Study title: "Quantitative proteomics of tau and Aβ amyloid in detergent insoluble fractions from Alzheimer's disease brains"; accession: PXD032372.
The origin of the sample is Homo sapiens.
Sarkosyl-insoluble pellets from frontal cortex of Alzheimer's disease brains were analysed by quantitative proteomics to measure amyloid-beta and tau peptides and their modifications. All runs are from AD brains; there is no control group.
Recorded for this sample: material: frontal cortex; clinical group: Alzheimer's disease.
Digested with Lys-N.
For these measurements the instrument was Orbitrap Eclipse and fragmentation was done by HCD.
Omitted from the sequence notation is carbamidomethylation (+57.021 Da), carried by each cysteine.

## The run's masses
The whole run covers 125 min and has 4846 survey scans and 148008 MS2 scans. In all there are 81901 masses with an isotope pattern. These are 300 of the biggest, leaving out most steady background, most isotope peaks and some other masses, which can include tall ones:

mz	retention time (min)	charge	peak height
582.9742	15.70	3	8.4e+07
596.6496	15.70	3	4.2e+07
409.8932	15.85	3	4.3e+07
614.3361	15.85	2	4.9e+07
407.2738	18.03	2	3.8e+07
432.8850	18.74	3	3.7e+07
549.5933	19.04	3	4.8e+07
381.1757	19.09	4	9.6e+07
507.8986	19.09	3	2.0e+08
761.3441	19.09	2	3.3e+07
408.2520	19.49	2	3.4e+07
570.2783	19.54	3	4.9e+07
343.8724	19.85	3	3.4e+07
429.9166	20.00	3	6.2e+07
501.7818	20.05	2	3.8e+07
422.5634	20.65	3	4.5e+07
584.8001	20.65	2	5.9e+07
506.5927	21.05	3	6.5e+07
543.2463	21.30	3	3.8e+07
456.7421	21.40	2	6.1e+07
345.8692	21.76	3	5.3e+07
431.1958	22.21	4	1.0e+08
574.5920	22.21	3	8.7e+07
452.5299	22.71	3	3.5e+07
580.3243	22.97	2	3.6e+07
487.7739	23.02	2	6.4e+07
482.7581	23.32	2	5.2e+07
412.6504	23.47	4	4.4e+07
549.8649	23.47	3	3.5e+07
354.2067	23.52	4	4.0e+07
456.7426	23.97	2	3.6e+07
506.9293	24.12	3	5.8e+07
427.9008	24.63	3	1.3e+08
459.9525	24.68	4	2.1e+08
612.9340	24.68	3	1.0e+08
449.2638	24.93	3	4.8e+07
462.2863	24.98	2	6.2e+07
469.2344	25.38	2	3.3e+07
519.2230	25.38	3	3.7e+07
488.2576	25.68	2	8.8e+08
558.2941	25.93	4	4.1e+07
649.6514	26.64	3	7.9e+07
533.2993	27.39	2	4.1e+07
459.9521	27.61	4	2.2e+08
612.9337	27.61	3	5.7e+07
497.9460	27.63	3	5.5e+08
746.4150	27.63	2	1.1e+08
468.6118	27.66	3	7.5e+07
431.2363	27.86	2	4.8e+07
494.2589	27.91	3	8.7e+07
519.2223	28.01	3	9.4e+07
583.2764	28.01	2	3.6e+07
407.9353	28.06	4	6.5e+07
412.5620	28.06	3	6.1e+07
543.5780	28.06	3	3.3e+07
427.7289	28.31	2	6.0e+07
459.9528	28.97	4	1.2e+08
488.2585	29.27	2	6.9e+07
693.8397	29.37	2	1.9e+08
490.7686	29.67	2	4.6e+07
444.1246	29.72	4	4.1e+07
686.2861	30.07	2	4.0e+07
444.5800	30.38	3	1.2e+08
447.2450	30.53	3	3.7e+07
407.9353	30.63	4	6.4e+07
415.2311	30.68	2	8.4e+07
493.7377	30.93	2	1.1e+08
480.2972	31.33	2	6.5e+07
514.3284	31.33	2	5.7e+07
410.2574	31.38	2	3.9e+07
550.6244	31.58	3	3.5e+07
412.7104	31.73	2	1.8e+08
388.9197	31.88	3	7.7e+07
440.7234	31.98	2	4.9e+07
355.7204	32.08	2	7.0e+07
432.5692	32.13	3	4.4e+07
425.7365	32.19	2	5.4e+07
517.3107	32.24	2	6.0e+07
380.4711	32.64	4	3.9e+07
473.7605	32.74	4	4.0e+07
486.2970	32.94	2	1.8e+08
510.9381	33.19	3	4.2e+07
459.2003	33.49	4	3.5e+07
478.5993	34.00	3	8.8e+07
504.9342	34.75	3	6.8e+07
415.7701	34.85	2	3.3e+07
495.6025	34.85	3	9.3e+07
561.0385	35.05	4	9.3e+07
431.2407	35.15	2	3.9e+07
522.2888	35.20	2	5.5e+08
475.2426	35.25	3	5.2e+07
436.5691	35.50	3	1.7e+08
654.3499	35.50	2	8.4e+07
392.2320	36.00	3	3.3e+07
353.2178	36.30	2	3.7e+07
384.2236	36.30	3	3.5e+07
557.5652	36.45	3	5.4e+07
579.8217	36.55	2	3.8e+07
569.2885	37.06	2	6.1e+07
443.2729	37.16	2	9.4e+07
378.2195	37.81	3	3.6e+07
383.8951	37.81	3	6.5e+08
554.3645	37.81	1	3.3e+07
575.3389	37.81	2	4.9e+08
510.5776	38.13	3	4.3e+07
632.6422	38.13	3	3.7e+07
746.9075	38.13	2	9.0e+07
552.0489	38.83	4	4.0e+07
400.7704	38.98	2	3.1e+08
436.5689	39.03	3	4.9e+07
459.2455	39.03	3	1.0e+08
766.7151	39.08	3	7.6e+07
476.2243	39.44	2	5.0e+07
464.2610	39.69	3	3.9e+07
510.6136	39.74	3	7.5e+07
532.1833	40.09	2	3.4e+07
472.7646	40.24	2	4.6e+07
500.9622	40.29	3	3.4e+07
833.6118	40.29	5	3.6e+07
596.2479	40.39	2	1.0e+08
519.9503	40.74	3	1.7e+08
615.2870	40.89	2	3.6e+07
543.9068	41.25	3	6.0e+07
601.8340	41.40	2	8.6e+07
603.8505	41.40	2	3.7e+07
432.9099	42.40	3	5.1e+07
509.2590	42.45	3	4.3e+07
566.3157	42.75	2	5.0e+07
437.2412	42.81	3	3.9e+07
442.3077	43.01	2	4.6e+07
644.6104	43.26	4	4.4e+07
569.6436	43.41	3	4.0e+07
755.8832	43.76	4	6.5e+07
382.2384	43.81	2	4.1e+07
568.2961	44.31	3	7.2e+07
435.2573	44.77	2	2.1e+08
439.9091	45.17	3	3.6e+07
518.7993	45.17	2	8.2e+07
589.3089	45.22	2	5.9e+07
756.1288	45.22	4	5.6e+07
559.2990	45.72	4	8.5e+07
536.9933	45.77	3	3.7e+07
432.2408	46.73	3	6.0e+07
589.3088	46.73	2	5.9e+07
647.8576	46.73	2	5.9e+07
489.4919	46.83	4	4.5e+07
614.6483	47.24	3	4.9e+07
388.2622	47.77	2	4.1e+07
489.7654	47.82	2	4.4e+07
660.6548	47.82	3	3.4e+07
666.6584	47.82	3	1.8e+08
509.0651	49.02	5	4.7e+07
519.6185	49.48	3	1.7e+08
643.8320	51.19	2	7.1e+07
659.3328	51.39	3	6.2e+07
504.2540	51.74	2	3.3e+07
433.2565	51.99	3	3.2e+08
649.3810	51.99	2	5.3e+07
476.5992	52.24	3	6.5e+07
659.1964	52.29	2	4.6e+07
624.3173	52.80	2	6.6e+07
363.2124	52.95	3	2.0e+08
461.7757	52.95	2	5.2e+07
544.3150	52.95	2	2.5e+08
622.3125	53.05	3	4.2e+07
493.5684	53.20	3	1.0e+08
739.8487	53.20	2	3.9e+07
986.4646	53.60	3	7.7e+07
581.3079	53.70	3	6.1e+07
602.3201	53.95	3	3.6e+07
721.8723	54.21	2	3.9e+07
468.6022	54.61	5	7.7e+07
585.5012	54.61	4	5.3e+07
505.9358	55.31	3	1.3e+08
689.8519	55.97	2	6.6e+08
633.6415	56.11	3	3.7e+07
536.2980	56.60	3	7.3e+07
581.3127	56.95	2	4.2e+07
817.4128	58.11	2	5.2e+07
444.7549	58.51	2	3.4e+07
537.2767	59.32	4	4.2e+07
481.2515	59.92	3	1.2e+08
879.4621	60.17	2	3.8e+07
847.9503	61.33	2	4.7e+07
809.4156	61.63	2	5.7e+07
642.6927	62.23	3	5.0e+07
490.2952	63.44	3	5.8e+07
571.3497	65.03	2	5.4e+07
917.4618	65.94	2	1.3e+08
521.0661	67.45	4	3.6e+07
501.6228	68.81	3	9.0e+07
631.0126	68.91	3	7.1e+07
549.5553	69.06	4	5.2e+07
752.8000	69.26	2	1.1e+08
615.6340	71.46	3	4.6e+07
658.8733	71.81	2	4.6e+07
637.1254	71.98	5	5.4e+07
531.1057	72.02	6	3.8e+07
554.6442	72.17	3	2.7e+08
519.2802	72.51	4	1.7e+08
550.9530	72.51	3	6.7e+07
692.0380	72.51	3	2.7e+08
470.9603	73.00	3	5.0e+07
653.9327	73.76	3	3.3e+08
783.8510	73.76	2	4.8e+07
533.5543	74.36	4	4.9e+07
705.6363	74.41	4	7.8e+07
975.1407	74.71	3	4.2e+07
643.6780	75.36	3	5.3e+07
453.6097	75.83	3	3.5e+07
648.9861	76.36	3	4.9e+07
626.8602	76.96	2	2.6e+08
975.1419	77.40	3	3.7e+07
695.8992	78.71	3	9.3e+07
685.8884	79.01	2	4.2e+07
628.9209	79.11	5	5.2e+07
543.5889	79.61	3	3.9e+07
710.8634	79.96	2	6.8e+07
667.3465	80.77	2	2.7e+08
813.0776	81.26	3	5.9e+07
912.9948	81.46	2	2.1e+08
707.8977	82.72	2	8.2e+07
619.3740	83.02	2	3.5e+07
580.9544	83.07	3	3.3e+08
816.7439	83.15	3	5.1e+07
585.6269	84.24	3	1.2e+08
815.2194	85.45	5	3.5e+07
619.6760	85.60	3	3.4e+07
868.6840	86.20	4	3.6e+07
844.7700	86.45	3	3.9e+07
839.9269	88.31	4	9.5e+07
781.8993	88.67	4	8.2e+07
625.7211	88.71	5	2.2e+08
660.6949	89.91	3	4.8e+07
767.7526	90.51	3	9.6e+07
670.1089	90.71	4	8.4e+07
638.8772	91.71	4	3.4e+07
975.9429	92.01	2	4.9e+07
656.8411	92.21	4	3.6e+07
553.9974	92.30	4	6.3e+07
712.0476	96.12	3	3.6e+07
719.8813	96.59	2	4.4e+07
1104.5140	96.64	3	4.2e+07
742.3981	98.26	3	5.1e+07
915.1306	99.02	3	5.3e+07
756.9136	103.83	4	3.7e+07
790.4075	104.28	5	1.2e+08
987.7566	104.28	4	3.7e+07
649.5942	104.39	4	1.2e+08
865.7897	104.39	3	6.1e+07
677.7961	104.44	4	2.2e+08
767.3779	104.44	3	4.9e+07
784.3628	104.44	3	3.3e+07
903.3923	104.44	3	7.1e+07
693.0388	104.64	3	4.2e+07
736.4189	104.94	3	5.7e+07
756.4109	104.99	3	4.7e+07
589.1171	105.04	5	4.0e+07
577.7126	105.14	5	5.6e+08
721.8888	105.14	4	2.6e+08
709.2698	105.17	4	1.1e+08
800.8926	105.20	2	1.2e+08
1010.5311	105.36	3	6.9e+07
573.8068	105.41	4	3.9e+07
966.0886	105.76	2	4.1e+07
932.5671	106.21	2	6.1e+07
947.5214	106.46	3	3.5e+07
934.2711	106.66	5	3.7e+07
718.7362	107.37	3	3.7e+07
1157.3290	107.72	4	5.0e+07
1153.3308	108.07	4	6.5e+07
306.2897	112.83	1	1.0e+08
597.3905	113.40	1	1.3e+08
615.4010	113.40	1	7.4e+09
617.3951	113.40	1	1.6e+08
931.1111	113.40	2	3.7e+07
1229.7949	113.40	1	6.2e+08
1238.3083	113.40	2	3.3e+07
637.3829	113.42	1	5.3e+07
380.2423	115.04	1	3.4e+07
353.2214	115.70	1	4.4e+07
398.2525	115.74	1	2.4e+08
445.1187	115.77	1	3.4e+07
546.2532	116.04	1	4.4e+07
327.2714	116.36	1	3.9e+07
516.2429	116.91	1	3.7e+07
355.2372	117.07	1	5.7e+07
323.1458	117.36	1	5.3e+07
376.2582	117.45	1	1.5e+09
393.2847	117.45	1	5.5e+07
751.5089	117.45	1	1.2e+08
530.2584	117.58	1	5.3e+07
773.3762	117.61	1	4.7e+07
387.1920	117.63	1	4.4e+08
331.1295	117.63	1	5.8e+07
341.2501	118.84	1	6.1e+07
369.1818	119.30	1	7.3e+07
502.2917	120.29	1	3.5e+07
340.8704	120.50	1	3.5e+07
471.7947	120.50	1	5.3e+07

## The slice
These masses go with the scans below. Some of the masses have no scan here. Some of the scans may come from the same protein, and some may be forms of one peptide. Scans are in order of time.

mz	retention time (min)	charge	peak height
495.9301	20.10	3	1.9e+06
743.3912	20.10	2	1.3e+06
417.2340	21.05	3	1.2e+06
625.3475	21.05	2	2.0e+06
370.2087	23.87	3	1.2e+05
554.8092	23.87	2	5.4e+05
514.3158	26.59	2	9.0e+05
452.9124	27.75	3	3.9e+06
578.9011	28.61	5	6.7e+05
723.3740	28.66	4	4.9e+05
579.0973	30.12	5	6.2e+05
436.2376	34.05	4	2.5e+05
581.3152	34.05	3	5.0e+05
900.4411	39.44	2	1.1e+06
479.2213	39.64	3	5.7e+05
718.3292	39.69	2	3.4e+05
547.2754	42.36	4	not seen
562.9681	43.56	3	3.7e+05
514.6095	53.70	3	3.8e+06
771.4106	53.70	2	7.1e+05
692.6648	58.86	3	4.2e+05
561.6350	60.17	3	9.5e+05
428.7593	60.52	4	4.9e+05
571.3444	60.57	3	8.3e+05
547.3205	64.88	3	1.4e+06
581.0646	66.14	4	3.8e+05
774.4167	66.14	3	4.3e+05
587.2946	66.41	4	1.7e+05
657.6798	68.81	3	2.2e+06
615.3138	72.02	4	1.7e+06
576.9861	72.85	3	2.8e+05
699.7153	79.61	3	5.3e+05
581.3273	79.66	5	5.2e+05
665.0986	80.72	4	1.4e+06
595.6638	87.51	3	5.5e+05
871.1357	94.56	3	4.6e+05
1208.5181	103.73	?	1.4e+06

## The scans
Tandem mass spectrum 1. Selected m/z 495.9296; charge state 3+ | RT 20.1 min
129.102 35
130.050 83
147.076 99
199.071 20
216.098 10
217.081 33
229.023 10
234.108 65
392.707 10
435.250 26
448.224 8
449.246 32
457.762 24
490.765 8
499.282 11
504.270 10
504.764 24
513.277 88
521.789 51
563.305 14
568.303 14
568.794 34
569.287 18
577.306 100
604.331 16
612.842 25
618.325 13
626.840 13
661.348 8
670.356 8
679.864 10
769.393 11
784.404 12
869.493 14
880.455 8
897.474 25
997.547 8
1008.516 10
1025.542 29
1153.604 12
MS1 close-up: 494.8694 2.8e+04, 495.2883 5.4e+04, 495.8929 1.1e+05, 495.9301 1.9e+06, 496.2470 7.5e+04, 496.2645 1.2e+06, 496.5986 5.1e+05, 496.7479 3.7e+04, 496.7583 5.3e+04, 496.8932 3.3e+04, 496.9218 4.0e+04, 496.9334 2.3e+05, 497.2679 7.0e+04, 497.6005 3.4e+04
What each peak is: {"147.076": "y1 +Q", "234.108": "y2 +S", "670.356": "b5", "784.404": "b6 +N", "392.707": "b6²⁺", "449.246": "b7²⁺ +I", "1025.542": "b8 +Q", "513.277": "b8²⁺", "1153.604": "b9 +Q", "577.306": "b9²⁺", "626.840": "b10²⁺ +V", "130.050": "y1-NH3", "216.098": "y2-H2O", "217.081": "y2-NH3", "880.455": "b7-NH3", "1008.516": "b8-NH3", "504.270": "b8-H2O²⁺", "504.764": "b8-NH3²⁺", "568.303": "b9-H2O²⁺", "568.794": "b9-NH3²⁺", "618.325": "b10-NH3²⁺", "661.348": "b11-H2O²⁺", "997.547": "a8"}
Peptide: KQQRENIQQVSQ
Confidence: confident
Source protein: Oxidation resistance protein 1 (OXR1, Q8N573)

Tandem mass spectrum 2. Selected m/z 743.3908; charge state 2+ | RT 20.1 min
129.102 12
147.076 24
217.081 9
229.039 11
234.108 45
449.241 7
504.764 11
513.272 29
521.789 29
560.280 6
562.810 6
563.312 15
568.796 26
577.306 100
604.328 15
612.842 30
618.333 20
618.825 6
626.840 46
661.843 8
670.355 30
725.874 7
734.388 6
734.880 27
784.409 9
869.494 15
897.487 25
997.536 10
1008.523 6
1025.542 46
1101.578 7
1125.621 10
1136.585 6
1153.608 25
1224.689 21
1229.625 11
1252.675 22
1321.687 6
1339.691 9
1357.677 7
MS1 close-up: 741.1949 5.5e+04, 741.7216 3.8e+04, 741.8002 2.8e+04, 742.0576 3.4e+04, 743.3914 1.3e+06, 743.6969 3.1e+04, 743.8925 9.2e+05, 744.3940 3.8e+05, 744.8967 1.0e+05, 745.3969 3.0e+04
The same neutral mass as scan 1, in a different charge state and at about the same time. Recurring here: scan 1's b7²⁺, b8, b8²⁺, b9, b9²⁺, b10²⁺, y1 and y2.
What each peak is: {"147.076": "y1 +Q", "234.108": "y2 +S", "1101.578": "y9", "1229.625": "y10 +Q", "1357.677": "y11 +Q", "670.355": "b5", "784.409": "b6 +N", "897.487": "b7 +I", "449.241": "b7²⁺", "1025.542": "b8 +Q", "513.272": "b8²⁺", "1153.608": "b9 +Q", "577.306": "b9²⁺", "1252.675": "b10 +V", "626.840": "b10²⁺", "1339.691": "b11 +S", "217.081": "y2-NH3", "1008.523": "b8-NH3", "504.764": "b8-NH3²⁺", "1136.585": "b9-NH3", "568.796": "b9-NH3²⁺", "618.333": "b10-NH3²⁺", "1321.687": "b11-H2O", "661.843": "b11-NH3²⁺", "869.494": "a7", "734.388": "precursor-H2O²⁺", "734.880": "precursor-NH3²⁺"}
Peptide: KQQRENIQQVSQ
Confidence: confident
Source protein: Oxidation resistance protein 1 (OXR1, Q8N573)

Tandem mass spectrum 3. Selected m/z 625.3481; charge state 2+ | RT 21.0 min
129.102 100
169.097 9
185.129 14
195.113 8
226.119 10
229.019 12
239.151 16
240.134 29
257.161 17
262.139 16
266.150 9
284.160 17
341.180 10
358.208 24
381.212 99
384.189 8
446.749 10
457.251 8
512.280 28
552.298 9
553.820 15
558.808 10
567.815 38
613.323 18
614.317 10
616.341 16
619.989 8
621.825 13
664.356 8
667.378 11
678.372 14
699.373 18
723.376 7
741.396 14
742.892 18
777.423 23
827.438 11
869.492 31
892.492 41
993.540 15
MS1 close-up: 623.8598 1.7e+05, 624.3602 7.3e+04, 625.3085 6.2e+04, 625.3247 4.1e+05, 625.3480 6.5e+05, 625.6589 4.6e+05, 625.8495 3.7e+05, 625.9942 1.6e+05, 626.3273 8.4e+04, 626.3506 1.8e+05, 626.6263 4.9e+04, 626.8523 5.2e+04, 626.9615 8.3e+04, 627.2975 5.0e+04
What each peak is: {"284.160": "y3 +PAP", "381.212": "y4 +P", "667.378": "y7 +ASK", "892.492": "y9 +PQ", "446.749": "y9²⁺", "993.540": "y10 +T", "257.161": "b2 +KQ", "358.208": "b3 +T", "741.396": "b7", "869.492": "b8 +K", "567.815": "b11²⁺ +PPA", "169.097": "y2-H2O", "266.150": "y3-H2O", "777.423": "y8-H2O", "552.298": "y11-H2O²⁺", "239.151": "b2-H2O", "240.134": "b2-NH3", "341.180": "b3-NH3", "723.376": "b7-H2O", "558.808": "b11-H2O²⁺", "616.341": "precursor-H2O²⁺", "195.113": "internal PP", "226.119": "internal PQ", "384.189": "internal PQAS", "512.280": "internal PQASK"}
Peptide: KQTPQASKPPAP
Confidence: confident
Source protein: Oxidation resistance protein 1 (OXR1, Q8N573)

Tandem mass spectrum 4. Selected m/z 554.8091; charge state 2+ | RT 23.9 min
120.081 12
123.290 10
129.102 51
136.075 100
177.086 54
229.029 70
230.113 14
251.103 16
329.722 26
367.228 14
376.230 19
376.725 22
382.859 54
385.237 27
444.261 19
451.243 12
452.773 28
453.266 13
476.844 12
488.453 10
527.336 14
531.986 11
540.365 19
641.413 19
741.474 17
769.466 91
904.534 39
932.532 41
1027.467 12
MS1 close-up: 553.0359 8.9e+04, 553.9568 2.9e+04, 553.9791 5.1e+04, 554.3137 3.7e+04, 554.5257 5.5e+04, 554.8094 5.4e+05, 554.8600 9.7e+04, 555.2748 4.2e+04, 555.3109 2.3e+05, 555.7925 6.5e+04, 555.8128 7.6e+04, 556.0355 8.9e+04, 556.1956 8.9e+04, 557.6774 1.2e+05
What each peak is: {"177.086": "y2 +SA", "540.365": "b5", "641.413": "b6 +T", "769.466": "b7 +Q", "385.237": "b7²⁺", "932.532": "b8 +Y", "376.230": "b7-H2O²⁺", "376.725": "b7-NH3²⁺", "741.474": "a7", "904.534": "a8", "230.113": "internal TQ", "251.103": "internal YS", "136.075": "Imm-Y"}
Peptide: KRAALTQYSA
Confidence: fairly confident
Source protein: SRC kinase signaling inhibitor 1 (SRCIN1, Q9C0H9)

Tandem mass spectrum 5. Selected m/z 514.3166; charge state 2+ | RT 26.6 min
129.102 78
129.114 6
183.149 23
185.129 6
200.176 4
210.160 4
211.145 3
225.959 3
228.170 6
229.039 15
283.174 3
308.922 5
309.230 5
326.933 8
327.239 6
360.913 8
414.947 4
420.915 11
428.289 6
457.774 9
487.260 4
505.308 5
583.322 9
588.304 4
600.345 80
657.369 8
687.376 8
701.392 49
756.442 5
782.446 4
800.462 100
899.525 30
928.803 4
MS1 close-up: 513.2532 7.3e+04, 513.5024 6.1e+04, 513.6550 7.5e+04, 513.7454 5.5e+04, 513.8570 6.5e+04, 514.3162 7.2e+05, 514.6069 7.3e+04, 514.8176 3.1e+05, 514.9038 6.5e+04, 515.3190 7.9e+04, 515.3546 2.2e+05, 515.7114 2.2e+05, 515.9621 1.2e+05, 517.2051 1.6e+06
What each peak is: {"600.345": "y6", "701.392": "y7 +T", "800.462": "y8 +V", "899.525": "y9 +V", "228.170": "b2 +KV", "327.239": "b3 +V", "428.289": "b4 +T", "583.322": "y6-NH3", "782.446": "y8-H2O", "210.160": "b2-H2O", "211.145": "b2-NH3", "309.230": "b3-H2O", "283.174": "b6-NH3²⁺", "200.176": "a2", "505.308": "precursor-H2O²⁺", "129.114": "Imm-R"}
Peptide: KVVTPGASRL
Confidence: fairly confident
Source protein: SRC kinase signaling inhibitor 1 (SRCIN1, Q9C0H9)

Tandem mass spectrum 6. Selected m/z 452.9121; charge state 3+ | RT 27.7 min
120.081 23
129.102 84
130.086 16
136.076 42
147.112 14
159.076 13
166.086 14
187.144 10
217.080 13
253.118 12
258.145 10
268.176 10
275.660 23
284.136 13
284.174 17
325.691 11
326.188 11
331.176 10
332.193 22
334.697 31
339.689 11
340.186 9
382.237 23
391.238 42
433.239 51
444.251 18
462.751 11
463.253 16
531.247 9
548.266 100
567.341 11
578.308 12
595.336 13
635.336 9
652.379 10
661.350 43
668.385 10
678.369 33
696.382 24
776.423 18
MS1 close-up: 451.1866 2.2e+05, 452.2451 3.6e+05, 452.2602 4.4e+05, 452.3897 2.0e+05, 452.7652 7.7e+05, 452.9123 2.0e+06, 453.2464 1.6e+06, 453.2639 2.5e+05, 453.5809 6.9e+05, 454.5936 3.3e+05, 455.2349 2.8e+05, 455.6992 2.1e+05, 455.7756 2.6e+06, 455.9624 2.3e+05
What each peak is: {"147.112": "y1 +K", "332.193": "y3 +GQ", "433.239": "y4 +T", "548.266": "y5 +D", "661.350": "y6 +I", "331.176": "y6²⁺", "595.336": "b4", "696.382": "b5 +T", "462.751": "b7²⁺ +ID", "129.102": "y1-H2O", "130.086": "y1-NH3", "258.145": "y2-NH3", "268.176": "b2-NH3", "578.308": "b4-NH3", "678.369": "b5-H2O", "339.689": "b5-H2O²⁺", "567.341": "a4", "668.385": "a5", "159.076": "internal TG", "217.080": "internal DT", "120.081": "Imm-F", "136.076": "Imm-Y"}
Peptide: KRFYTIDTGQK
Confidence: confident
Source protein: Oxidation resistance protein 1 (OXR1, Q8N573)

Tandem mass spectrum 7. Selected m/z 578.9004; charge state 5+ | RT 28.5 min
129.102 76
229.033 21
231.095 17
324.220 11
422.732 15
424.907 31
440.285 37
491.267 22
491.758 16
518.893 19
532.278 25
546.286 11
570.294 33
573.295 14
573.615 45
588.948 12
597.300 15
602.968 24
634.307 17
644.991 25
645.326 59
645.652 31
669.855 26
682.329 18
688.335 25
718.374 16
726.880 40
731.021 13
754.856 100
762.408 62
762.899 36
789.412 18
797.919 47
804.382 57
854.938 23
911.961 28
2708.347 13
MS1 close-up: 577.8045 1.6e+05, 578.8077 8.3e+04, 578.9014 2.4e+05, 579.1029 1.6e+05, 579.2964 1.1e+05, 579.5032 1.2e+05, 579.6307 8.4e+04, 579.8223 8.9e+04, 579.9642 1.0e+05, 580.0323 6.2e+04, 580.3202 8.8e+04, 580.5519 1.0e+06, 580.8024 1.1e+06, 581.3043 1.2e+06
What each peak is: {"422.732": "y7²⁺", "491.267": "y8²⁺ +H", "669.855": "y11²⁺ +TQK", "726.880": "y12²⁺ +N", "762.408": "y13²⁺ +A", "797.919": "y14²⁺ +A", "532.278": "y14³⁺", "854.938": "y15²⁺ +N", "570.294": "y15³⁺", "911.961": "y16²⁺ +N", "440.285": "b4", "718.374": "y12-NH3²⁺", "789.412": "y14-NH3²⁺"}
Peptide: KTPIIEEEQNNAANTQKHPSRRSEL
Confidence: fairly confident
Source protein: Oxidation resistance protein 1 (OXR1, Q8N573)

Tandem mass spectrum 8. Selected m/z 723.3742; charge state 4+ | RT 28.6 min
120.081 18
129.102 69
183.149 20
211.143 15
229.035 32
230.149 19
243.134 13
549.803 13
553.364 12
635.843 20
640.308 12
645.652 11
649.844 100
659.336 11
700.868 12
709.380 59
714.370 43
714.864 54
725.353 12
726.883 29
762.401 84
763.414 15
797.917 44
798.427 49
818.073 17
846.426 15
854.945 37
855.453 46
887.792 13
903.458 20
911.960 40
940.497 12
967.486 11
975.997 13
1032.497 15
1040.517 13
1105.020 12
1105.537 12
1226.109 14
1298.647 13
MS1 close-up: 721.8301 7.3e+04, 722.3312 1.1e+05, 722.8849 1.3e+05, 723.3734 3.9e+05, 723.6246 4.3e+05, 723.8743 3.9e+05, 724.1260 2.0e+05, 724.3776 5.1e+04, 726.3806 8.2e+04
The same neutral mass as scan 7, in a different charge state and at about the same time. Shared peaks include that scan's y12²⁺, y13²⁺, y14²⁺, y15²⁺ and y16²⁺.
What each peak is: {"726.883": "y12²⁺", "762.401": "y13²⁺ +A", "797.917": "y14²⁺ +A", "854.945": "y15²⁺ +N", "911.960": "y16²⁺ +N", "975.997": "y17²⁺ +Q", "1040.517": "y18²⁺ +E", "1105.020": "y19²⁺ +E", "1226.109": "y21²⁺ +IE", "887.792": "y23³⁺ +PI", "230.149": "b2 +KT", "553.364": "b5 +PII", "940.497": "b8 +EEE", "243.134": "y2-H2O", "846.426": "y15-NH3²⁺", "903.458": "y16-NH3²⁺", "967.486": "y17-NH3²⁺", "640.308": "b11-NH3²⁺", "855.453": "y15²⁺ 13C"}
Peptide: KTPIIEEEQNNAANTQKHPSRRSEL
Confidence: fairly confident
Source protein: Oxidation resistance protein 1 (OXR1, Q8N573)

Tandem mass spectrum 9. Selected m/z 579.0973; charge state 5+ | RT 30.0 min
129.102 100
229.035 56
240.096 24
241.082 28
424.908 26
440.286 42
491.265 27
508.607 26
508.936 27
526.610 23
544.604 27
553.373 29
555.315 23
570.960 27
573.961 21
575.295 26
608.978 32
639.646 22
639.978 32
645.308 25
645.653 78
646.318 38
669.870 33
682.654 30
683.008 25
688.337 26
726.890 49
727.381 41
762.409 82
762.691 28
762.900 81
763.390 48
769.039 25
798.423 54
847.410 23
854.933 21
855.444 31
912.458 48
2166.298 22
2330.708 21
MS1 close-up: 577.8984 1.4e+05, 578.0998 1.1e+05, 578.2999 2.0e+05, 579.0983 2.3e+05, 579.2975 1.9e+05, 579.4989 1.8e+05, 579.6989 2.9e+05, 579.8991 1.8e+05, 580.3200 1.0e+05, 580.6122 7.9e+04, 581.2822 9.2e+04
Compared with scan 8, the neutral mass is about 0.98 Da heavier. The peaks in common include scan 8's b5. Shifted by that mass, divided by the ion's charge: scan 8's y12²⁺ to 727.381, y13²⁺ to 762.900, y14²⁺ to 798.423, y15²⁺ to 855.444, y16²⁺ to 912.458.
What each peak is: {"491.265": "y8²⁺", "555.315": "y9²⁺ +K", "669.870": "y11²⁺ +TQ", "727.381": "y12²⁺ +N[Deamidated]", "762.900": "y13²⁺ +A", "508.936": "y13³⁺", "798.423": "y14²⁺ +A", "855.444": "y15²⁺ +N", "912.458": "y16²⁺ +N", "440.286": "b4", "553.373": "b5 +I"}
Peptide: KTPIIEEEQNNAAN[Deamidated]TQKHPSRRSEL
Confidence: leaning
Source protein: Oxidation resistance protein 1 (OXR1, Q8N573), if the peptide is right

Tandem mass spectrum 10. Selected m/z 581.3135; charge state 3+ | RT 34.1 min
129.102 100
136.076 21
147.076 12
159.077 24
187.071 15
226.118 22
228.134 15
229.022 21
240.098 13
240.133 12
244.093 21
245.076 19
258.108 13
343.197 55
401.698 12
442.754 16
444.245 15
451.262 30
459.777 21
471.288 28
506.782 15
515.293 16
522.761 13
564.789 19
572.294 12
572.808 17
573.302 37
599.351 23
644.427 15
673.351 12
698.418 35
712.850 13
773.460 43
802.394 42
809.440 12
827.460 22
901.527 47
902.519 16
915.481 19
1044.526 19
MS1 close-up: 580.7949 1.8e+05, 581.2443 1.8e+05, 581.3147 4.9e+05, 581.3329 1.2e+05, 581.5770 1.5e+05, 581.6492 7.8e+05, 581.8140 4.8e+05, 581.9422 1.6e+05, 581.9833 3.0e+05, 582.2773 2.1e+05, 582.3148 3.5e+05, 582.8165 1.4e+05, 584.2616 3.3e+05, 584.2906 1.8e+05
What each peak is: {"343.197": "y3 +PQV", "471.288": "y4 +K", "599.351": "y5 +Q", "698.418": "y6 +V", "827.460": "y7 +E", "129.102": "b2²⁺ +KK", "673.351": "b6", "802.394": "b7 +E", "401.698": "b7²⁺", "915.481": "b8 +L", "1044.526": "b9 +E", "522.761": "b9²⁺", "572.294": "b10²⁺ +V", "228.134": "y2-H2O", "809.440": "y7-H2O", "226.118": "internal PQ"}
Peptide: KKAESEELEVQKPQV
Confidence: confident
Source protein: SRC kinase signaling inhibitor 1 (SRCIN1, Q9C0H9)

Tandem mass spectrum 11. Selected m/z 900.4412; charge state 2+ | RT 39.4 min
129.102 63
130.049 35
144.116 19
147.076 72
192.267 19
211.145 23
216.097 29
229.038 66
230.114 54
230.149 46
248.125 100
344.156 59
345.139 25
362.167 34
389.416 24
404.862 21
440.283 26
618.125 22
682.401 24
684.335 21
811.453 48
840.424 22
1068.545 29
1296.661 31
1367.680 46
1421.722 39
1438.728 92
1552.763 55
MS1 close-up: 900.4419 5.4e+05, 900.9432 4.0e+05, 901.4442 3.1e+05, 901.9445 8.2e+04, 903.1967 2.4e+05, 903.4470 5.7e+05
What each peak is: {"147.076": "y1 +Q", "248.125": "y2 +T", "362.167": "y3 +N", "230.149": "b2 +KT", "440.283": "b4 +PI", "682.401": "b6 +IE", "811.453": "b7 +E", "1068.545": "b9 +EQ", "1296.661": "b11 +NN", "1367.680": "b12 +A", "684.335": "b12²⁺", "1438.728": "b13 +A", "1552.763": "b14 +N", "130.049": "y1-NH3", "230.114": "y2-H2O", "344.156": "y3-H2O", "345.139": "y3-NH3", "211.145": "internal PI", "216.097": "internal NT"}
Peptide: KTPIIEEEQNNAANTQ
Confidence: confident
Source protein: Oxidation resistance protein 1 (OXR1, Q8N573)

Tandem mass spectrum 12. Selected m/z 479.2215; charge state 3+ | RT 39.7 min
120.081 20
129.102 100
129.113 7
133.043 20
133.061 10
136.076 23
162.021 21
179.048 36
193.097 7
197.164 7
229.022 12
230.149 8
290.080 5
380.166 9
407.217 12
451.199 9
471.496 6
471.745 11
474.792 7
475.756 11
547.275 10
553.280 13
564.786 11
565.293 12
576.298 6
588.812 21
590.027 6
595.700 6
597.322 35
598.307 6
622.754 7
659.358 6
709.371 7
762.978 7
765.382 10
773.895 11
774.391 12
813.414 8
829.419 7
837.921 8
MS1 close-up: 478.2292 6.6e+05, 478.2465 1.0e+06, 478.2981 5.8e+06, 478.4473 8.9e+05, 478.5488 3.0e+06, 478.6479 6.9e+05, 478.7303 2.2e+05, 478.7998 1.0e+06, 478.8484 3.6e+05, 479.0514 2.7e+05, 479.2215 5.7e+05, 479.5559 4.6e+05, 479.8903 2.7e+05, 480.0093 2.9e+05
What each peak is: {"179.048": "y1 +C", "230.149": "b2 +KT", "407.217": "b7²⁺", "564.786": "b10²⁺ +ISD", "290.080": "y2-H2O", "120.081": "Imm-F", "133.043": "Imm-C(cam)", "565.293": "b10²⁺ 13C"}
Peptide: KTVFAEHISDEC
Confidence: fairly confident
Source protein: Large ribosomal subunit protein uL3 (RPL3, P39023)

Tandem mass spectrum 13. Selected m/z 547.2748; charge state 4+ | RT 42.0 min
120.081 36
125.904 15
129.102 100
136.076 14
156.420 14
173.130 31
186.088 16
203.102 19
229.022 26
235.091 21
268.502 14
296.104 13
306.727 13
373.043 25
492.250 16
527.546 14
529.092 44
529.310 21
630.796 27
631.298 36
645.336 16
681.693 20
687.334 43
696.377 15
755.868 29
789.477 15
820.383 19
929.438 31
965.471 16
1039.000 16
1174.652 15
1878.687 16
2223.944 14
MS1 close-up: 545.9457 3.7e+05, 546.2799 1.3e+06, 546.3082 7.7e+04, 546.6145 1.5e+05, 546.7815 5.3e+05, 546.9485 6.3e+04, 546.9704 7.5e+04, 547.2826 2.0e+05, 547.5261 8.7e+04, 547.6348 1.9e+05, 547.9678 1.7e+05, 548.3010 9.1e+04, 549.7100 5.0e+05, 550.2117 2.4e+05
What each peak is: {"630.796": "y9²⁺", "687.334": "y10²⁺ +I", "755.868": "y11²⁺ +H", "820.383": "y12²⁺ +E", "929.438": "y14²⁺ +FA", "529.310": "b5-H2O", "120.081": "Imm-F", "136.076": "Imm-Y", "631.298": "y9²⁺ 13C"}
Peptide: KTVFAEHISDECKRRFY
Confidence: fairly confident
Source protein: Large ribosomal subunit protein uL3 (RPL3, P39023)

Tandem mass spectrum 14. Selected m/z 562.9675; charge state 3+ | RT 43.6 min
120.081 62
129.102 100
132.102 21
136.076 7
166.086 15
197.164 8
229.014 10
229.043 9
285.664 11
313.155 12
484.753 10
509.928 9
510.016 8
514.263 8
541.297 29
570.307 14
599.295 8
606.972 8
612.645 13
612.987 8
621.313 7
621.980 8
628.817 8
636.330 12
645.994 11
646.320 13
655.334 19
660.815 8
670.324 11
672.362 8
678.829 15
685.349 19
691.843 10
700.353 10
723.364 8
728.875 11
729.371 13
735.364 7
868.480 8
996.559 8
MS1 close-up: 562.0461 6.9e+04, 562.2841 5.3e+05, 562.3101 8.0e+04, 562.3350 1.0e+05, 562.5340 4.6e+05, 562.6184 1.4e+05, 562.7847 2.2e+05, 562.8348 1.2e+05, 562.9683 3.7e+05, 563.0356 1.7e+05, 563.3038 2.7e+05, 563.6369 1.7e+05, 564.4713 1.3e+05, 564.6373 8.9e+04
What each peak is: {"132.102": "y1 +L", "723.364": "y14²⁺", "285.664": "b6²⁺", "685.349": "b7 +D", "628.817": "b12²⁺", "728.875": "b14²⁺ +AE", "655.334": "b13-H2O²⁺", "729.371": "b14²⁺ 13C"}
Peptide: KLGDGVDKDEAKAEVL
Confidence: fairly confident
Source protein: Cytochrome c oxidase assembly factor 7 (COA7, Q96BR5)

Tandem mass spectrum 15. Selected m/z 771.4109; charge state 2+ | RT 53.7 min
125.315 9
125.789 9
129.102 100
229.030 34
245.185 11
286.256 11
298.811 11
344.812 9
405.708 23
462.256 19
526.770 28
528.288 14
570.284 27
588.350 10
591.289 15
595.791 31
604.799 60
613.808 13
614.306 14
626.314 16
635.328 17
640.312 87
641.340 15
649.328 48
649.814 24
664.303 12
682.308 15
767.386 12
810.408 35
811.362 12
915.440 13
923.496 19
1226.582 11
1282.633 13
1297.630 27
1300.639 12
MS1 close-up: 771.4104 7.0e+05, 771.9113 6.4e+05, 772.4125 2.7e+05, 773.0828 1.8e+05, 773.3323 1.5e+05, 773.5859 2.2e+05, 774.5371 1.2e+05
What each peak is: {"245.185": "y2 +LL", "1300.639": "y13", "810.408": "b8", "405.708": "b8²⁺", "923.496": "b9 +I", "462.256": "b9²⁺", "526.770": "b10²⁺ +E", "570.284": "b11²⁺ +S", "1226.582": "b12 +S", "613.808": "b12²⁺", "1297.630": "b13 +A", "649.328": "b13²⁺", "591.289": "y12-H2O²⁺", "1282.633": "y13-H2O", "604.799": "b12-H2O²⁺", "640.312": "b13-H2O²⁺", "614.306": "b12²⁺ 13C"}
Peptide: KITSADGHIESSALL
Confidence: confident
Source protein: Oxidation resistance protein 1 (OXR1, Q8N573)

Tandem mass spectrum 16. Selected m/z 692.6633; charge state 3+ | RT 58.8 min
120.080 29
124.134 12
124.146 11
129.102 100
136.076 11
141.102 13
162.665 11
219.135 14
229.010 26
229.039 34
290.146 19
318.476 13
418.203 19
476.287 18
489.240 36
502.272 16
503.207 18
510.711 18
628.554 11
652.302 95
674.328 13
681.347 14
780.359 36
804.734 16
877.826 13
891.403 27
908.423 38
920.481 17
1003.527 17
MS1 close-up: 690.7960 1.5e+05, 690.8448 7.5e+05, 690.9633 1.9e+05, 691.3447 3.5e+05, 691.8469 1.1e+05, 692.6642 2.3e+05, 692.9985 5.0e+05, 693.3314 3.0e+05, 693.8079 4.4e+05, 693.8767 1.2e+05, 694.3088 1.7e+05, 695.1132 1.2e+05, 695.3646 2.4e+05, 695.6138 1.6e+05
What each peak is: {"290.146": "y2 +RD", "418.203": "y3 +Q", "489.240": "y4 +A", "652.302": "y5 +Y", "780.359": "y6 +Q", "908.423": "y7 +Q", "476.287": "b4", "920.481": "b9", "1003.527": "b10-H2O", "120.080": "Imm-F", "136.076": "Imm-Y"}
Peptide: KTFVSQASATM[Oxidation]QQYAQRD
Confidence: fairly confident
Source protein: Oxidation resistance protein 1 (OXR1, Q8N573)

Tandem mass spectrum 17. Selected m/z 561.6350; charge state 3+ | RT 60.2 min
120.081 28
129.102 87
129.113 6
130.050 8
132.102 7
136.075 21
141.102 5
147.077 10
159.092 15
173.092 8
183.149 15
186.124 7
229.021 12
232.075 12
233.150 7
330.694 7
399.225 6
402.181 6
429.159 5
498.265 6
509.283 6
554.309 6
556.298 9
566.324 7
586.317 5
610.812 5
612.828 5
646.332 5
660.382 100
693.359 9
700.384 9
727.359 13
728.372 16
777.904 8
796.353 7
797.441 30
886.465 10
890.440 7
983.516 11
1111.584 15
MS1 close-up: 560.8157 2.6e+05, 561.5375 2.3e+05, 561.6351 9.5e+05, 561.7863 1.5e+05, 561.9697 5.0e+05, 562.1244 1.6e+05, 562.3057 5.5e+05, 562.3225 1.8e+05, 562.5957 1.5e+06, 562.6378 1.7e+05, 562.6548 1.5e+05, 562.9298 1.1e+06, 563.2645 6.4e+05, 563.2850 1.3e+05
What each peak is: {"660.382": "y6", "330.694": "y6²⁺", "797.441": "y7 +H", "399.225": "y7²⁺", "983.516": "y8 +W", "1111.584": "y10 +GA", "556.298": "y10²⁺", "612.828": "y11²⁺ +I", "728.372": "y13²⁺ +AC", "777.904": "y14²⁺ +V", "700.384": "b7", "886.465": "b8 +W", "141.102": "b3-H2O²⁺", "554.309": "b5-H2O", "232.075": "internal AC", "402.181": "internal ACIG", "120.081": "Imm-F", "129.113": "Imm-R", "159.092": "Imm-W"}
Peptide: KVACIGAWHPARVAF
Confidence: confident
Source protein: Large ribosomal subunit protein uL3 (RPL3, P39023)

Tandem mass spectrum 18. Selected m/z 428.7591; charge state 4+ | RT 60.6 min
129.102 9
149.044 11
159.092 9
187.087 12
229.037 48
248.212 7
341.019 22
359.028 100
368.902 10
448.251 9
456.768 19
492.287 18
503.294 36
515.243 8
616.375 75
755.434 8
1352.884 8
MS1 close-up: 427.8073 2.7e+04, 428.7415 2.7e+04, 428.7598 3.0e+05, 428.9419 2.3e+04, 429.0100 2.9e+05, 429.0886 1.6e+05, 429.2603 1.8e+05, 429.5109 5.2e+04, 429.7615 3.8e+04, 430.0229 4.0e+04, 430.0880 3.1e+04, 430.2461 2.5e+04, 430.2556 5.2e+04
What each peak is: {"503.294": "y5", "616.375": "y6 +I", "456.768": "b8²⁺", "492.287": "b9²⁺ +A", "448.251": "b8-NH3²⁺"}
Peptide: KRIALTDNALIARSLG
Confidence: fairly confident
Source protein: Large ribosomal subunit protein uL30 (RPL7, P18124)

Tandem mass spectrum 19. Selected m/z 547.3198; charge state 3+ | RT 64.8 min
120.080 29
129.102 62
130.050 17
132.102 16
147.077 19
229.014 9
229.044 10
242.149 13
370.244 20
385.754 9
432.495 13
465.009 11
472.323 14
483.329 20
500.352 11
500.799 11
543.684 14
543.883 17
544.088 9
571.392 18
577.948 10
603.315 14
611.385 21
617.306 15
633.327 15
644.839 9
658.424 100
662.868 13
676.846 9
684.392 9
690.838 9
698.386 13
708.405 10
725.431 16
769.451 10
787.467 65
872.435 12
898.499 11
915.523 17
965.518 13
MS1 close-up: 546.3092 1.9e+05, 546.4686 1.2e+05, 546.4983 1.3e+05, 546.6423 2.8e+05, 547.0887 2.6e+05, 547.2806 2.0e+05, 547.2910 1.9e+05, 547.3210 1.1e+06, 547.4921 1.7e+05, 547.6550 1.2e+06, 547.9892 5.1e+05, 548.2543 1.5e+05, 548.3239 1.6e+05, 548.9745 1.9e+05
What each peak is: {"132.102": "y1 +L", "472.323": "y4 +RAL", "571.392": "y5 +V", "658.424": "y6 +S", "787.467": "y7 +E", "915.523": "y8 +Q", "370.244": "b3 +KLQ", "483.329": "b4 +L", "611.385": "b5 +Q", "725.431": "b6 +N", "662.868": "b11²⁺", "698.386": "b12²⁺ +A", "769.451": "y7-H2O", "898.499": "y8-NH3", "708.405": "b6-NH3", "242.149": "internal LQ"}
Peptide: KLQLQNQESVRALL
Confidence: confident
Source protein: SRC kinase signaling inhibitor 1 (SRCIN1, Q9C0H9)

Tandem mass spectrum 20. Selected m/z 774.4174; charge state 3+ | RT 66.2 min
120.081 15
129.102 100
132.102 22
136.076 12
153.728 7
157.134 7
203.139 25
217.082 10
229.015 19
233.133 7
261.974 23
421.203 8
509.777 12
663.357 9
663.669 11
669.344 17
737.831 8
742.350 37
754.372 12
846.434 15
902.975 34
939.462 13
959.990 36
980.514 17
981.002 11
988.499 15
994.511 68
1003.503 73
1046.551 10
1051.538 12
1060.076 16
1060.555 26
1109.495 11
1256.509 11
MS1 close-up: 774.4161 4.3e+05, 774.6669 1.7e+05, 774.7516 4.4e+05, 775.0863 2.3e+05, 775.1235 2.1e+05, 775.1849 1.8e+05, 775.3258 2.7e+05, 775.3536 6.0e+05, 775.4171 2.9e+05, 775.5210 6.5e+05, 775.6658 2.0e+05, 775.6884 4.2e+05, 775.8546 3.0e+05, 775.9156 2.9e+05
What each peak is: {"132.102": "y1 +L", "203.139": "y2 +A", "509.777": "b9²⁺", "846.434": "b15²⁺", "902.975": "b16²⁺ +L", "959.990": "b17²⁺ +N", "1003.503": "b18²⁺ +S", "1060.076": "b19²⁺ +I", "994.511": "b18-H2O²⁺", "1051.538": "b19-NH3²⁺", "217.082": "internal ES", "136.076": "Imm-Y"}
Peptide: KPKGTIEYTVESRDSLNSIAL
Confidence: fairly confident
Source protein: Oxidation resistance protein 1 (OXR1, Q8N573)

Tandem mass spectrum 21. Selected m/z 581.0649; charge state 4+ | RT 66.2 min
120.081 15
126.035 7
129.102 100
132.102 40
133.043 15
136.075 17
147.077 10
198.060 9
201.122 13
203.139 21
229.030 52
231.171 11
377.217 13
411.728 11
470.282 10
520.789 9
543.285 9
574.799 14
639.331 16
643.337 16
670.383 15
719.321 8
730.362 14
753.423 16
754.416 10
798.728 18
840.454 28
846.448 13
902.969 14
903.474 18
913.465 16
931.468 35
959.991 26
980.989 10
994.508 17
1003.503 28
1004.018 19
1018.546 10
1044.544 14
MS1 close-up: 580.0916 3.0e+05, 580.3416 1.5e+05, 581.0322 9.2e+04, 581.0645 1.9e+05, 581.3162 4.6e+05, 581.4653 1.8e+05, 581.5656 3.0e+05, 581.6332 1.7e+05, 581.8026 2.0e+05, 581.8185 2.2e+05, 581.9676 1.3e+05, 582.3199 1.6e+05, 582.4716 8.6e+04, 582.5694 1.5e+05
Same neutral mass as scan 20, in a different charge state and at about the same time. Shared peaks include that scan's b15²⁺, b16²⁺, b17²⁺, b18²⁺, y1 and y2.
What each peak is: {"132.102": "y1 +L", "203.139": "y2 +A", "1018.546": "b9", "846.448": "b15²⁺", "902.969": "b16²⁺ +L", "959.991": "b17²⁺ +N", "1003.503": "b18²⁺ +S", "643.337": "y12-H2O²⁺", "994.508": "b18-H2O²⁺", "136.075": "Imm-Y", "903.474": "b16²⁺ 13C"}
Peptide: KPKGTIEYTVESRDSLNSIAL
Confidence: fairly confident
Source protein: Oxidation resistance protein 1 (OXR1, Q8N573)

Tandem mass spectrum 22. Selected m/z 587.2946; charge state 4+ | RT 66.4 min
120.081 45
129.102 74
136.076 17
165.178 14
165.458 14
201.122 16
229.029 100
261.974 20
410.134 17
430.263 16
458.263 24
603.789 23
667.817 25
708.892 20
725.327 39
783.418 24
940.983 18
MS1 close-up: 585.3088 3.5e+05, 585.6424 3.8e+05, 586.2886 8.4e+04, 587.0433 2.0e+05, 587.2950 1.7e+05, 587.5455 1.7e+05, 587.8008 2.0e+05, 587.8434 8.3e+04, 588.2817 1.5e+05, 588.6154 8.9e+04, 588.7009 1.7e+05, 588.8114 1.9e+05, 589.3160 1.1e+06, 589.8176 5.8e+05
What each peak is: {"603.789": "y10²⁺", "667.817": "y11²⁺ +Q", "725.327": "y12²⁺ +D", "458.263": "b4", "783.418": "b7 +PID", "129.102": "y1-H2O", "430.263": "a4", "120.081": "Imm-F"}
Peptide: KESLPIDIDQLSGRDFCHSK selected as M+1
Confidence: fairly confident
Source protein: Oxidation resistance protein 1 (OXR1, Q8N573)

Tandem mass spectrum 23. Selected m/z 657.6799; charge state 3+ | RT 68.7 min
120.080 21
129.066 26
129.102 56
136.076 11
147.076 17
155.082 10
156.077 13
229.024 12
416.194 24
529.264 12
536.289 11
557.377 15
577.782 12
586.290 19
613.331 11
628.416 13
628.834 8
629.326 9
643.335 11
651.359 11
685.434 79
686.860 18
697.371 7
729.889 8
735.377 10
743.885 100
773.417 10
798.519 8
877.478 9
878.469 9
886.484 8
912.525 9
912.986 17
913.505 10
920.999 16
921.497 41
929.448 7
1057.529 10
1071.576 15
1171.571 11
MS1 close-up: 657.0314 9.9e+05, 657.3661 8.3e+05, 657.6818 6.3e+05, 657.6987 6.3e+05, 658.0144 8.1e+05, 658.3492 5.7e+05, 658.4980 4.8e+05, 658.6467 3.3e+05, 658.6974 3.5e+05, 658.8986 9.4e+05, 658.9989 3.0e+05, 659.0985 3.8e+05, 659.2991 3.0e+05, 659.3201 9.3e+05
What each peak is: {"147.076": "y2 +AG", "129.102": "b2²⁺ +KK", "773.417": "b7", "886.484": "b8 +I", "1071.576": "b10 +NA", "536.289": "b10²⁺", "613.331": "b12²⁺ +PG", "686.860": "b13²⁺ +F", "743.885": "b14²⁺ +N", "912.986": "b18²⁺", "129.066": "y2-H2O", "735.377": "b14-NH3²⁺", "155.082": "internal PG", "416.194": "internal PGFN", "120.080": "Imm-F"}
Peptide: KKSQSVDINAPGFNPLAGAG
Confidence: fairly confident
Source protein: Oxidation resistance protein 1 (OXR1, Q8N573)
Likely also present: KSLERAEAGDNLGALVRGL, 3+, precursor 657.03. Ions: y5 557.377, y6 628.416, y7 685.434, y8 798.519, b10 1057.529, b11 1171.571

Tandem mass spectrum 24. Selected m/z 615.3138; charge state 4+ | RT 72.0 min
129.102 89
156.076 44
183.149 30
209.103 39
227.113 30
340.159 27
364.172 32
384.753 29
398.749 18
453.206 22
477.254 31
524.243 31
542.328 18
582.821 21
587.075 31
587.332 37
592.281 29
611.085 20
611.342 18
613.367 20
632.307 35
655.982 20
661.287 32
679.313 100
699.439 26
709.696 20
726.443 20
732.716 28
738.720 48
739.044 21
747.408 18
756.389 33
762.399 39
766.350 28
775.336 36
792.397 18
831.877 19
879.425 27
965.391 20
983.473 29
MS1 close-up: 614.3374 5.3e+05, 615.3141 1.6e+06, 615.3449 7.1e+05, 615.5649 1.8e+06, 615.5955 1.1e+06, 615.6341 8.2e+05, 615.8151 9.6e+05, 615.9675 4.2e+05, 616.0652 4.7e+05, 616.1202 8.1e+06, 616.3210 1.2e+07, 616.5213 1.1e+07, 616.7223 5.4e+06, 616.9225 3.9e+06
What each peak is: {"965.391": "y8", "661.287": "y11²⁺ +DQL", "775.336": "y13²⁺ +DI", "831.877": "y14²⁺ +I", "699.439": "b6", "398.749": "b7²⁺ +P"}
Peptide: KIKESLPIDIDQLSGRDFCHS
Confidence: fairly confident
Source protein: Oxidation resistance protein 1 (OXR1, Q8N573)

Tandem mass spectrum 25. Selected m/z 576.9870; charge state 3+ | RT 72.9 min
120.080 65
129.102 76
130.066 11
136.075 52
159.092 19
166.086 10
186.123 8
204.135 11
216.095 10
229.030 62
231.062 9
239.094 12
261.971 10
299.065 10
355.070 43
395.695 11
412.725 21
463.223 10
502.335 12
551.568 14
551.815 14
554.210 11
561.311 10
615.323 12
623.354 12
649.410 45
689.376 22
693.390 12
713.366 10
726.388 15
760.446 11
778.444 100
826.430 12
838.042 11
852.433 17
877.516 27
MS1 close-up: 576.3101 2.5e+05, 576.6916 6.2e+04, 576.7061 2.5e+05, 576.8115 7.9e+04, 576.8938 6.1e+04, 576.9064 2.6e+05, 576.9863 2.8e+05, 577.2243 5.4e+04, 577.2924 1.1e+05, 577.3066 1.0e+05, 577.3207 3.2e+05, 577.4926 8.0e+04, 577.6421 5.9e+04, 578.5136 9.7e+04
What each peak is: {"502.335": "y4", "649.410": "y5 +F", "778.444": "y6 +E", "877.516": "y7 +V", "129.102": "b2²⁺ +KK", "689.376": "b6", "852.433": "b7 +Y", "760.446": "y6-H2O", "186.123": "internal KG", "120.080": "Imm-F", "136.075": "Imm-Y"}
Peptide: KKGNFNYVEFTRIL
Confidence: fairly confident
Source protein: Myosin regulatory light polypeptide 9 (MYL9, P24844)

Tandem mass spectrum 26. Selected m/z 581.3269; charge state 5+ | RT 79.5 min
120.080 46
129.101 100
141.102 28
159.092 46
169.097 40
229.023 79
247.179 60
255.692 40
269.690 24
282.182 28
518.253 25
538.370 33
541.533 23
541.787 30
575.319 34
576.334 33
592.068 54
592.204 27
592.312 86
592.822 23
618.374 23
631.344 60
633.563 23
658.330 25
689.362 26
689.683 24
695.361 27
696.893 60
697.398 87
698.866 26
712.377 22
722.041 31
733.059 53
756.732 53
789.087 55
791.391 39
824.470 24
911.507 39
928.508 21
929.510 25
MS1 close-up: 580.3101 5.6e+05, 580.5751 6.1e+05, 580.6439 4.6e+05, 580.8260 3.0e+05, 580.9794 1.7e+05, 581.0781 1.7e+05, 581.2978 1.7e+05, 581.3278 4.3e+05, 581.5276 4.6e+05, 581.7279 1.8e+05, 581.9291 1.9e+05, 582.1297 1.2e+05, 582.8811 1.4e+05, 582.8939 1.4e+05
What each peak is: {"824.470": "y7", "911.507": "y8 +S", "698.866": "y12²⁺", "695.361": "y18³⁺", "733.059": "y19³⁺ +L", "756.732": "y20³⁺ +A", "789.087": "y21³⁺ +P", "129.101": "b2²⁺ +KK", "538.370": "b5 +PAL", "269.690": "b5²⁺", "697.398": "b13²⁺", "282.182": "internal PAL"}
Peptide: KKPALPALSRTTELQDELSHLRSQIA
Confidence: fairly confident
Source protein: Mitochondrial fission regulator 1-like (MTFR1L, Q9H019)

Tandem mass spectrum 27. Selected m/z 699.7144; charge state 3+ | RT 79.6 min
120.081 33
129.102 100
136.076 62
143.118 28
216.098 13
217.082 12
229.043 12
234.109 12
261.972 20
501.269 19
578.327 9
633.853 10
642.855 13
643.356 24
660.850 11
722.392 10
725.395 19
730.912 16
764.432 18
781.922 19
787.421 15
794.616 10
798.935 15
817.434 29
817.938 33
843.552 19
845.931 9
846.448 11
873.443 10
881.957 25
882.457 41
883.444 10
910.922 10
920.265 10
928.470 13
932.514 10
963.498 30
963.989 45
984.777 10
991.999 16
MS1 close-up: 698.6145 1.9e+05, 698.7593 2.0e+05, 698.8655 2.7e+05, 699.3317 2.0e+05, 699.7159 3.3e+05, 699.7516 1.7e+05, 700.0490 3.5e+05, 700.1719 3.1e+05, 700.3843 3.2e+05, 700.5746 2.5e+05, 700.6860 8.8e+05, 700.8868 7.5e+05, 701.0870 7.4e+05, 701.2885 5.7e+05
What each peak is: {"234.109": "y2 +QS", "501.269": "y5 +PGL", "725.395": "b13²⁺", "798.935": "b14²⁺ +F", "932.514": "b17²⁺ +PGL", "216.098": "y2-H2O", "217.082": "y2-NH3", "120.081": "b2-H2O²⁺"}
Peptide: KQLGETLTELKAHFPGLQS
Confidence: tentative
Source protein: SRC kinase signaling inhibitor 1 (SRCIN1, Q9C0H9), if the peptide is right

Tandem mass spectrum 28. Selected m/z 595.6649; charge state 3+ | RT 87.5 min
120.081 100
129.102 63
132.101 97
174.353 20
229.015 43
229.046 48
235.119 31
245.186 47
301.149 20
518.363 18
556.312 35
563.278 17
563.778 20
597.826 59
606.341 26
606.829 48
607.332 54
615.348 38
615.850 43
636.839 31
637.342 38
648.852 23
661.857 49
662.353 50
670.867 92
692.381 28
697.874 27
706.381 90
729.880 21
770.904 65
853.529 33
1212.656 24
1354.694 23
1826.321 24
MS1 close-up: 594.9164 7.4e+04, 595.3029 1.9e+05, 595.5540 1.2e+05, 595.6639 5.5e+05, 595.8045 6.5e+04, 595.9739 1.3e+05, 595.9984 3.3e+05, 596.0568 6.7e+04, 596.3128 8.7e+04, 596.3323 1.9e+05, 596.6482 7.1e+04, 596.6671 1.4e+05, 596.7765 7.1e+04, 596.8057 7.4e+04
What each peak is: {"132.101": "y1 +L", "245.186": "y2 +L", "853.529": "b7", "556.312": "b9²⁺ +EE", "1212.656": "b10 +T", "606.829": "b10²⁺", "670.867": "b11²⁺ +Q", "706.381": "b12²⁺ +A", "770.904": "b13²⁺ +E", "648.852": "y11-H2O²⁺", "597.826": "b10-H2O²⁺", "661.857": "b11-H2O²⁺", "662.353": "b11-NH3²⁺", "697.874": "b12-NH3²⁺", "301.149": "internal TQA", "607.332": "b10²⁺ 13C"}
Peptide: KDINRLLEETQAELL
Confidence: confident
Source protein: SRC kinase signaling inhibitor 1 (SRCIN1, Q9C0H9)

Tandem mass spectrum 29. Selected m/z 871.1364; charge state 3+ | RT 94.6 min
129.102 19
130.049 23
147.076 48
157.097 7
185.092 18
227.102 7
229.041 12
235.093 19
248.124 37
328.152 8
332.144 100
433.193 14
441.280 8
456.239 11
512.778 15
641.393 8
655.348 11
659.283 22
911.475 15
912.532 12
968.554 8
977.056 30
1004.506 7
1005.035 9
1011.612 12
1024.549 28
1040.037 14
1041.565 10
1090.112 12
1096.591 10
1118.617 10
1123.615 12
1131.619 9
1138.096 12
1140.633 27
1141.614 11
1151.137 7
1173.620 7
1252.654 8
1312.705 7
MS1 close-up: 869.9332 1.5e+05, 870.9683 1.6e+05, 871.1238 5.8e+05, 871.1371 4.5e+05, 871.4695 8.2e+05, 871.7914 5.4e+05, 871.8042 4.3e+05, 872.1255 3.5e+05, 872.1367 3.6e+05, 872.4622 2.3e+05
What each peak is: {"235.093": "y2 +SE", "332.144": "y3 +P", "433.193": "y4 +T", "659.283": "y6 +PE", "441.280": "b4", "641.393": "b6 +SL", "1011.612": "b10", "912.532": "b18²⁺", "977.056": "b19²⁺ +E", "1090.112": "b21²⁺ +PE", "1140.633": "b22²⁺ +T", "130.049": "y1-H2O", "968.554": "b19-NH3²⁺", "1131.619": "b22-H2O²⁺", "157.097": "internal PS-CO", "185.092": "internal PS", "227.102": "internal EP"}
Peptide: KQIASLTGLVQSALLRGSEPETPSE
Confidence: fairly confident
Source protein: SRC kinase signaling inhibitor 1 (SRCIN1, Q9C0H9)

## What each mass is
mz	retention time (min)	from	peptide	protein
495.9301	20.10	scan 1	KQQRENIQQVSQ	OXR1
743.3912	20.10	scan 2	KQQRENIQQVSQ	OXR1
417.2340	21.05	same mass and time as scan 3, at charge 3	KQTPQASKPPAP	OXR1
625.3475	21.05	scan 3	KQTPQASKPPAP	OXR1
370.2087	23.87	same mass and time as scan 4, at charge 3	KRAALTQYSA	SRCIN1
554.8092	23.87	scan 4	KRAALTQYSA	SRCIN1
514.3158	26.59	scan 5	KVVTPGASRL	SRCIN1
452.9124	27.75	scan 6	KRFYTIDTGQK	OXR1
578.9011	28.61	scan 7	KTPIIEEEQNNAANTQKHPSRRSEL	OXR1
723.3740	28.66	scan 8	KTPIIEEEQNNAANTQKHPSRRSEL	OXR1
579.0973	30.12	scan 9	KTPIIEEEQNNAAN[Deamidated]TQKHPSRRSEL (uncertain)	OXR1, if the peptide is right
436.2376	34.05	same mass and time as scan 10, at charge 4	KKAESEELEVQKPQV	SRCIN1
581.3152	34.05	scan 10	KKAESEELEVQKPQV	SRCIN1
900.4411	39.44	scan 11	KTPIIEEEQNNAANTQ	OXR1
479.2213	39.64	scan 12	KTVFAEHISDEC	RPL3
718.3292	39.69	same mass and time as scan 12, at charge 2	KTVFAEHISDEC	RPL3
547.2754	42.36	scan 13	KTVFAEHISDECKRRFY	RPL3
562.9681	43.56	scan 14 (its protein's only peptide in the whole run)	KLGDGVDKDEAKAEVL	COA7 (rests on one peptide)
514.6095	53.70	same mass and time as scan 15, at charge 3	KITSADGHIESSALL	OXR1
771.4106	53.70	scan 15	KITSADGHIESSALL	OXR1
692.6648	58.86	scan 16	KTFVSQASATM[Oxidation]QQYAQRD	OXR1
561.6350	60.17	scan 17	KVACIGAWHPARVAF	RPL3
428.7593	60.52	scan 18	KRIALTDNALIARSLG	RPL7
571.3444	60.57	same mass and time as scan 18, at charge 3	KRIALTDNALIARSLG	RPL7
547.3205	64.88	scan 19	KLQLQNQESVRALL	SRCIN1
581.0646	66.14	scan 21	KPKGTIEYTVESRDSLNSIAL	OXR1
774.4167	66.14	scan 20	KPKGTIEYTVESRDSLNSIAL	OXR1
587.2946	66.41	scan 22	KESLPIDIDQLSGRDFCHSK selected as M+1	OXR1
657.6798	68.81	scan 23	KKSQSVDINAPGFNPLAGAG	OXR1
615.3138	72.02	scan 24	KIKESLPIDIDQLSGRDFCHS	OXR1
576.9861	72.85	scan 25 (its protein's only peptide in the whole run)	KKGNFNYVEFTRIL	MYL9 (rests on one peptide)
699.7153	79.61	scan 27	KQLGETLTELKAHFPGLQS (uncertain)	SRCIN1, if the peptide is right
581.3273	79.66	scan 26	KKPALPALSRTTELQDELSHLRSQIA	MTFR1L
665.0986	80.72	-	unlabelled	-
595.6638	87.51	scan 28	KDINRLLEETQAELL	SRCIN1
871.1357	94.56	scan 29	KQIASLTGLVQSALLRGSEPETPSE	SRCIN1
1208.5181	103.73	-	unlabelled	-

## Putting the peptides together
- Scans 1, 2, 3, 6, 7, 8, 11, 15, 16, 20, 21, 22, 23 and 24: 11 peptides of Oxidation resistance protein 1 (OXR1, Q8N573). These scans cover residues 12-79, 94-114, 281-302, 516-527, 533-547 and 569-586 of its 874 residues. Scan 9 may belong here too.
- Scans 4, 5, 10, 19, 28 and 29: 6 peptides of SRC kinase signaling inhibitor 1 (SRCIN1, Q9C0H9). These scans cover residues 575-599, 673-686, 918-942, 1039-1053 and 1100-1109 of its 1183 residues. Scan 27 may belong here too.
- Scans 12, 13 and 17: 3 peptides of Large ribosomal subunit protein uL3 (RPL3, P39023). These scans cover residues 103-119 and 250-264 of its 403 residues.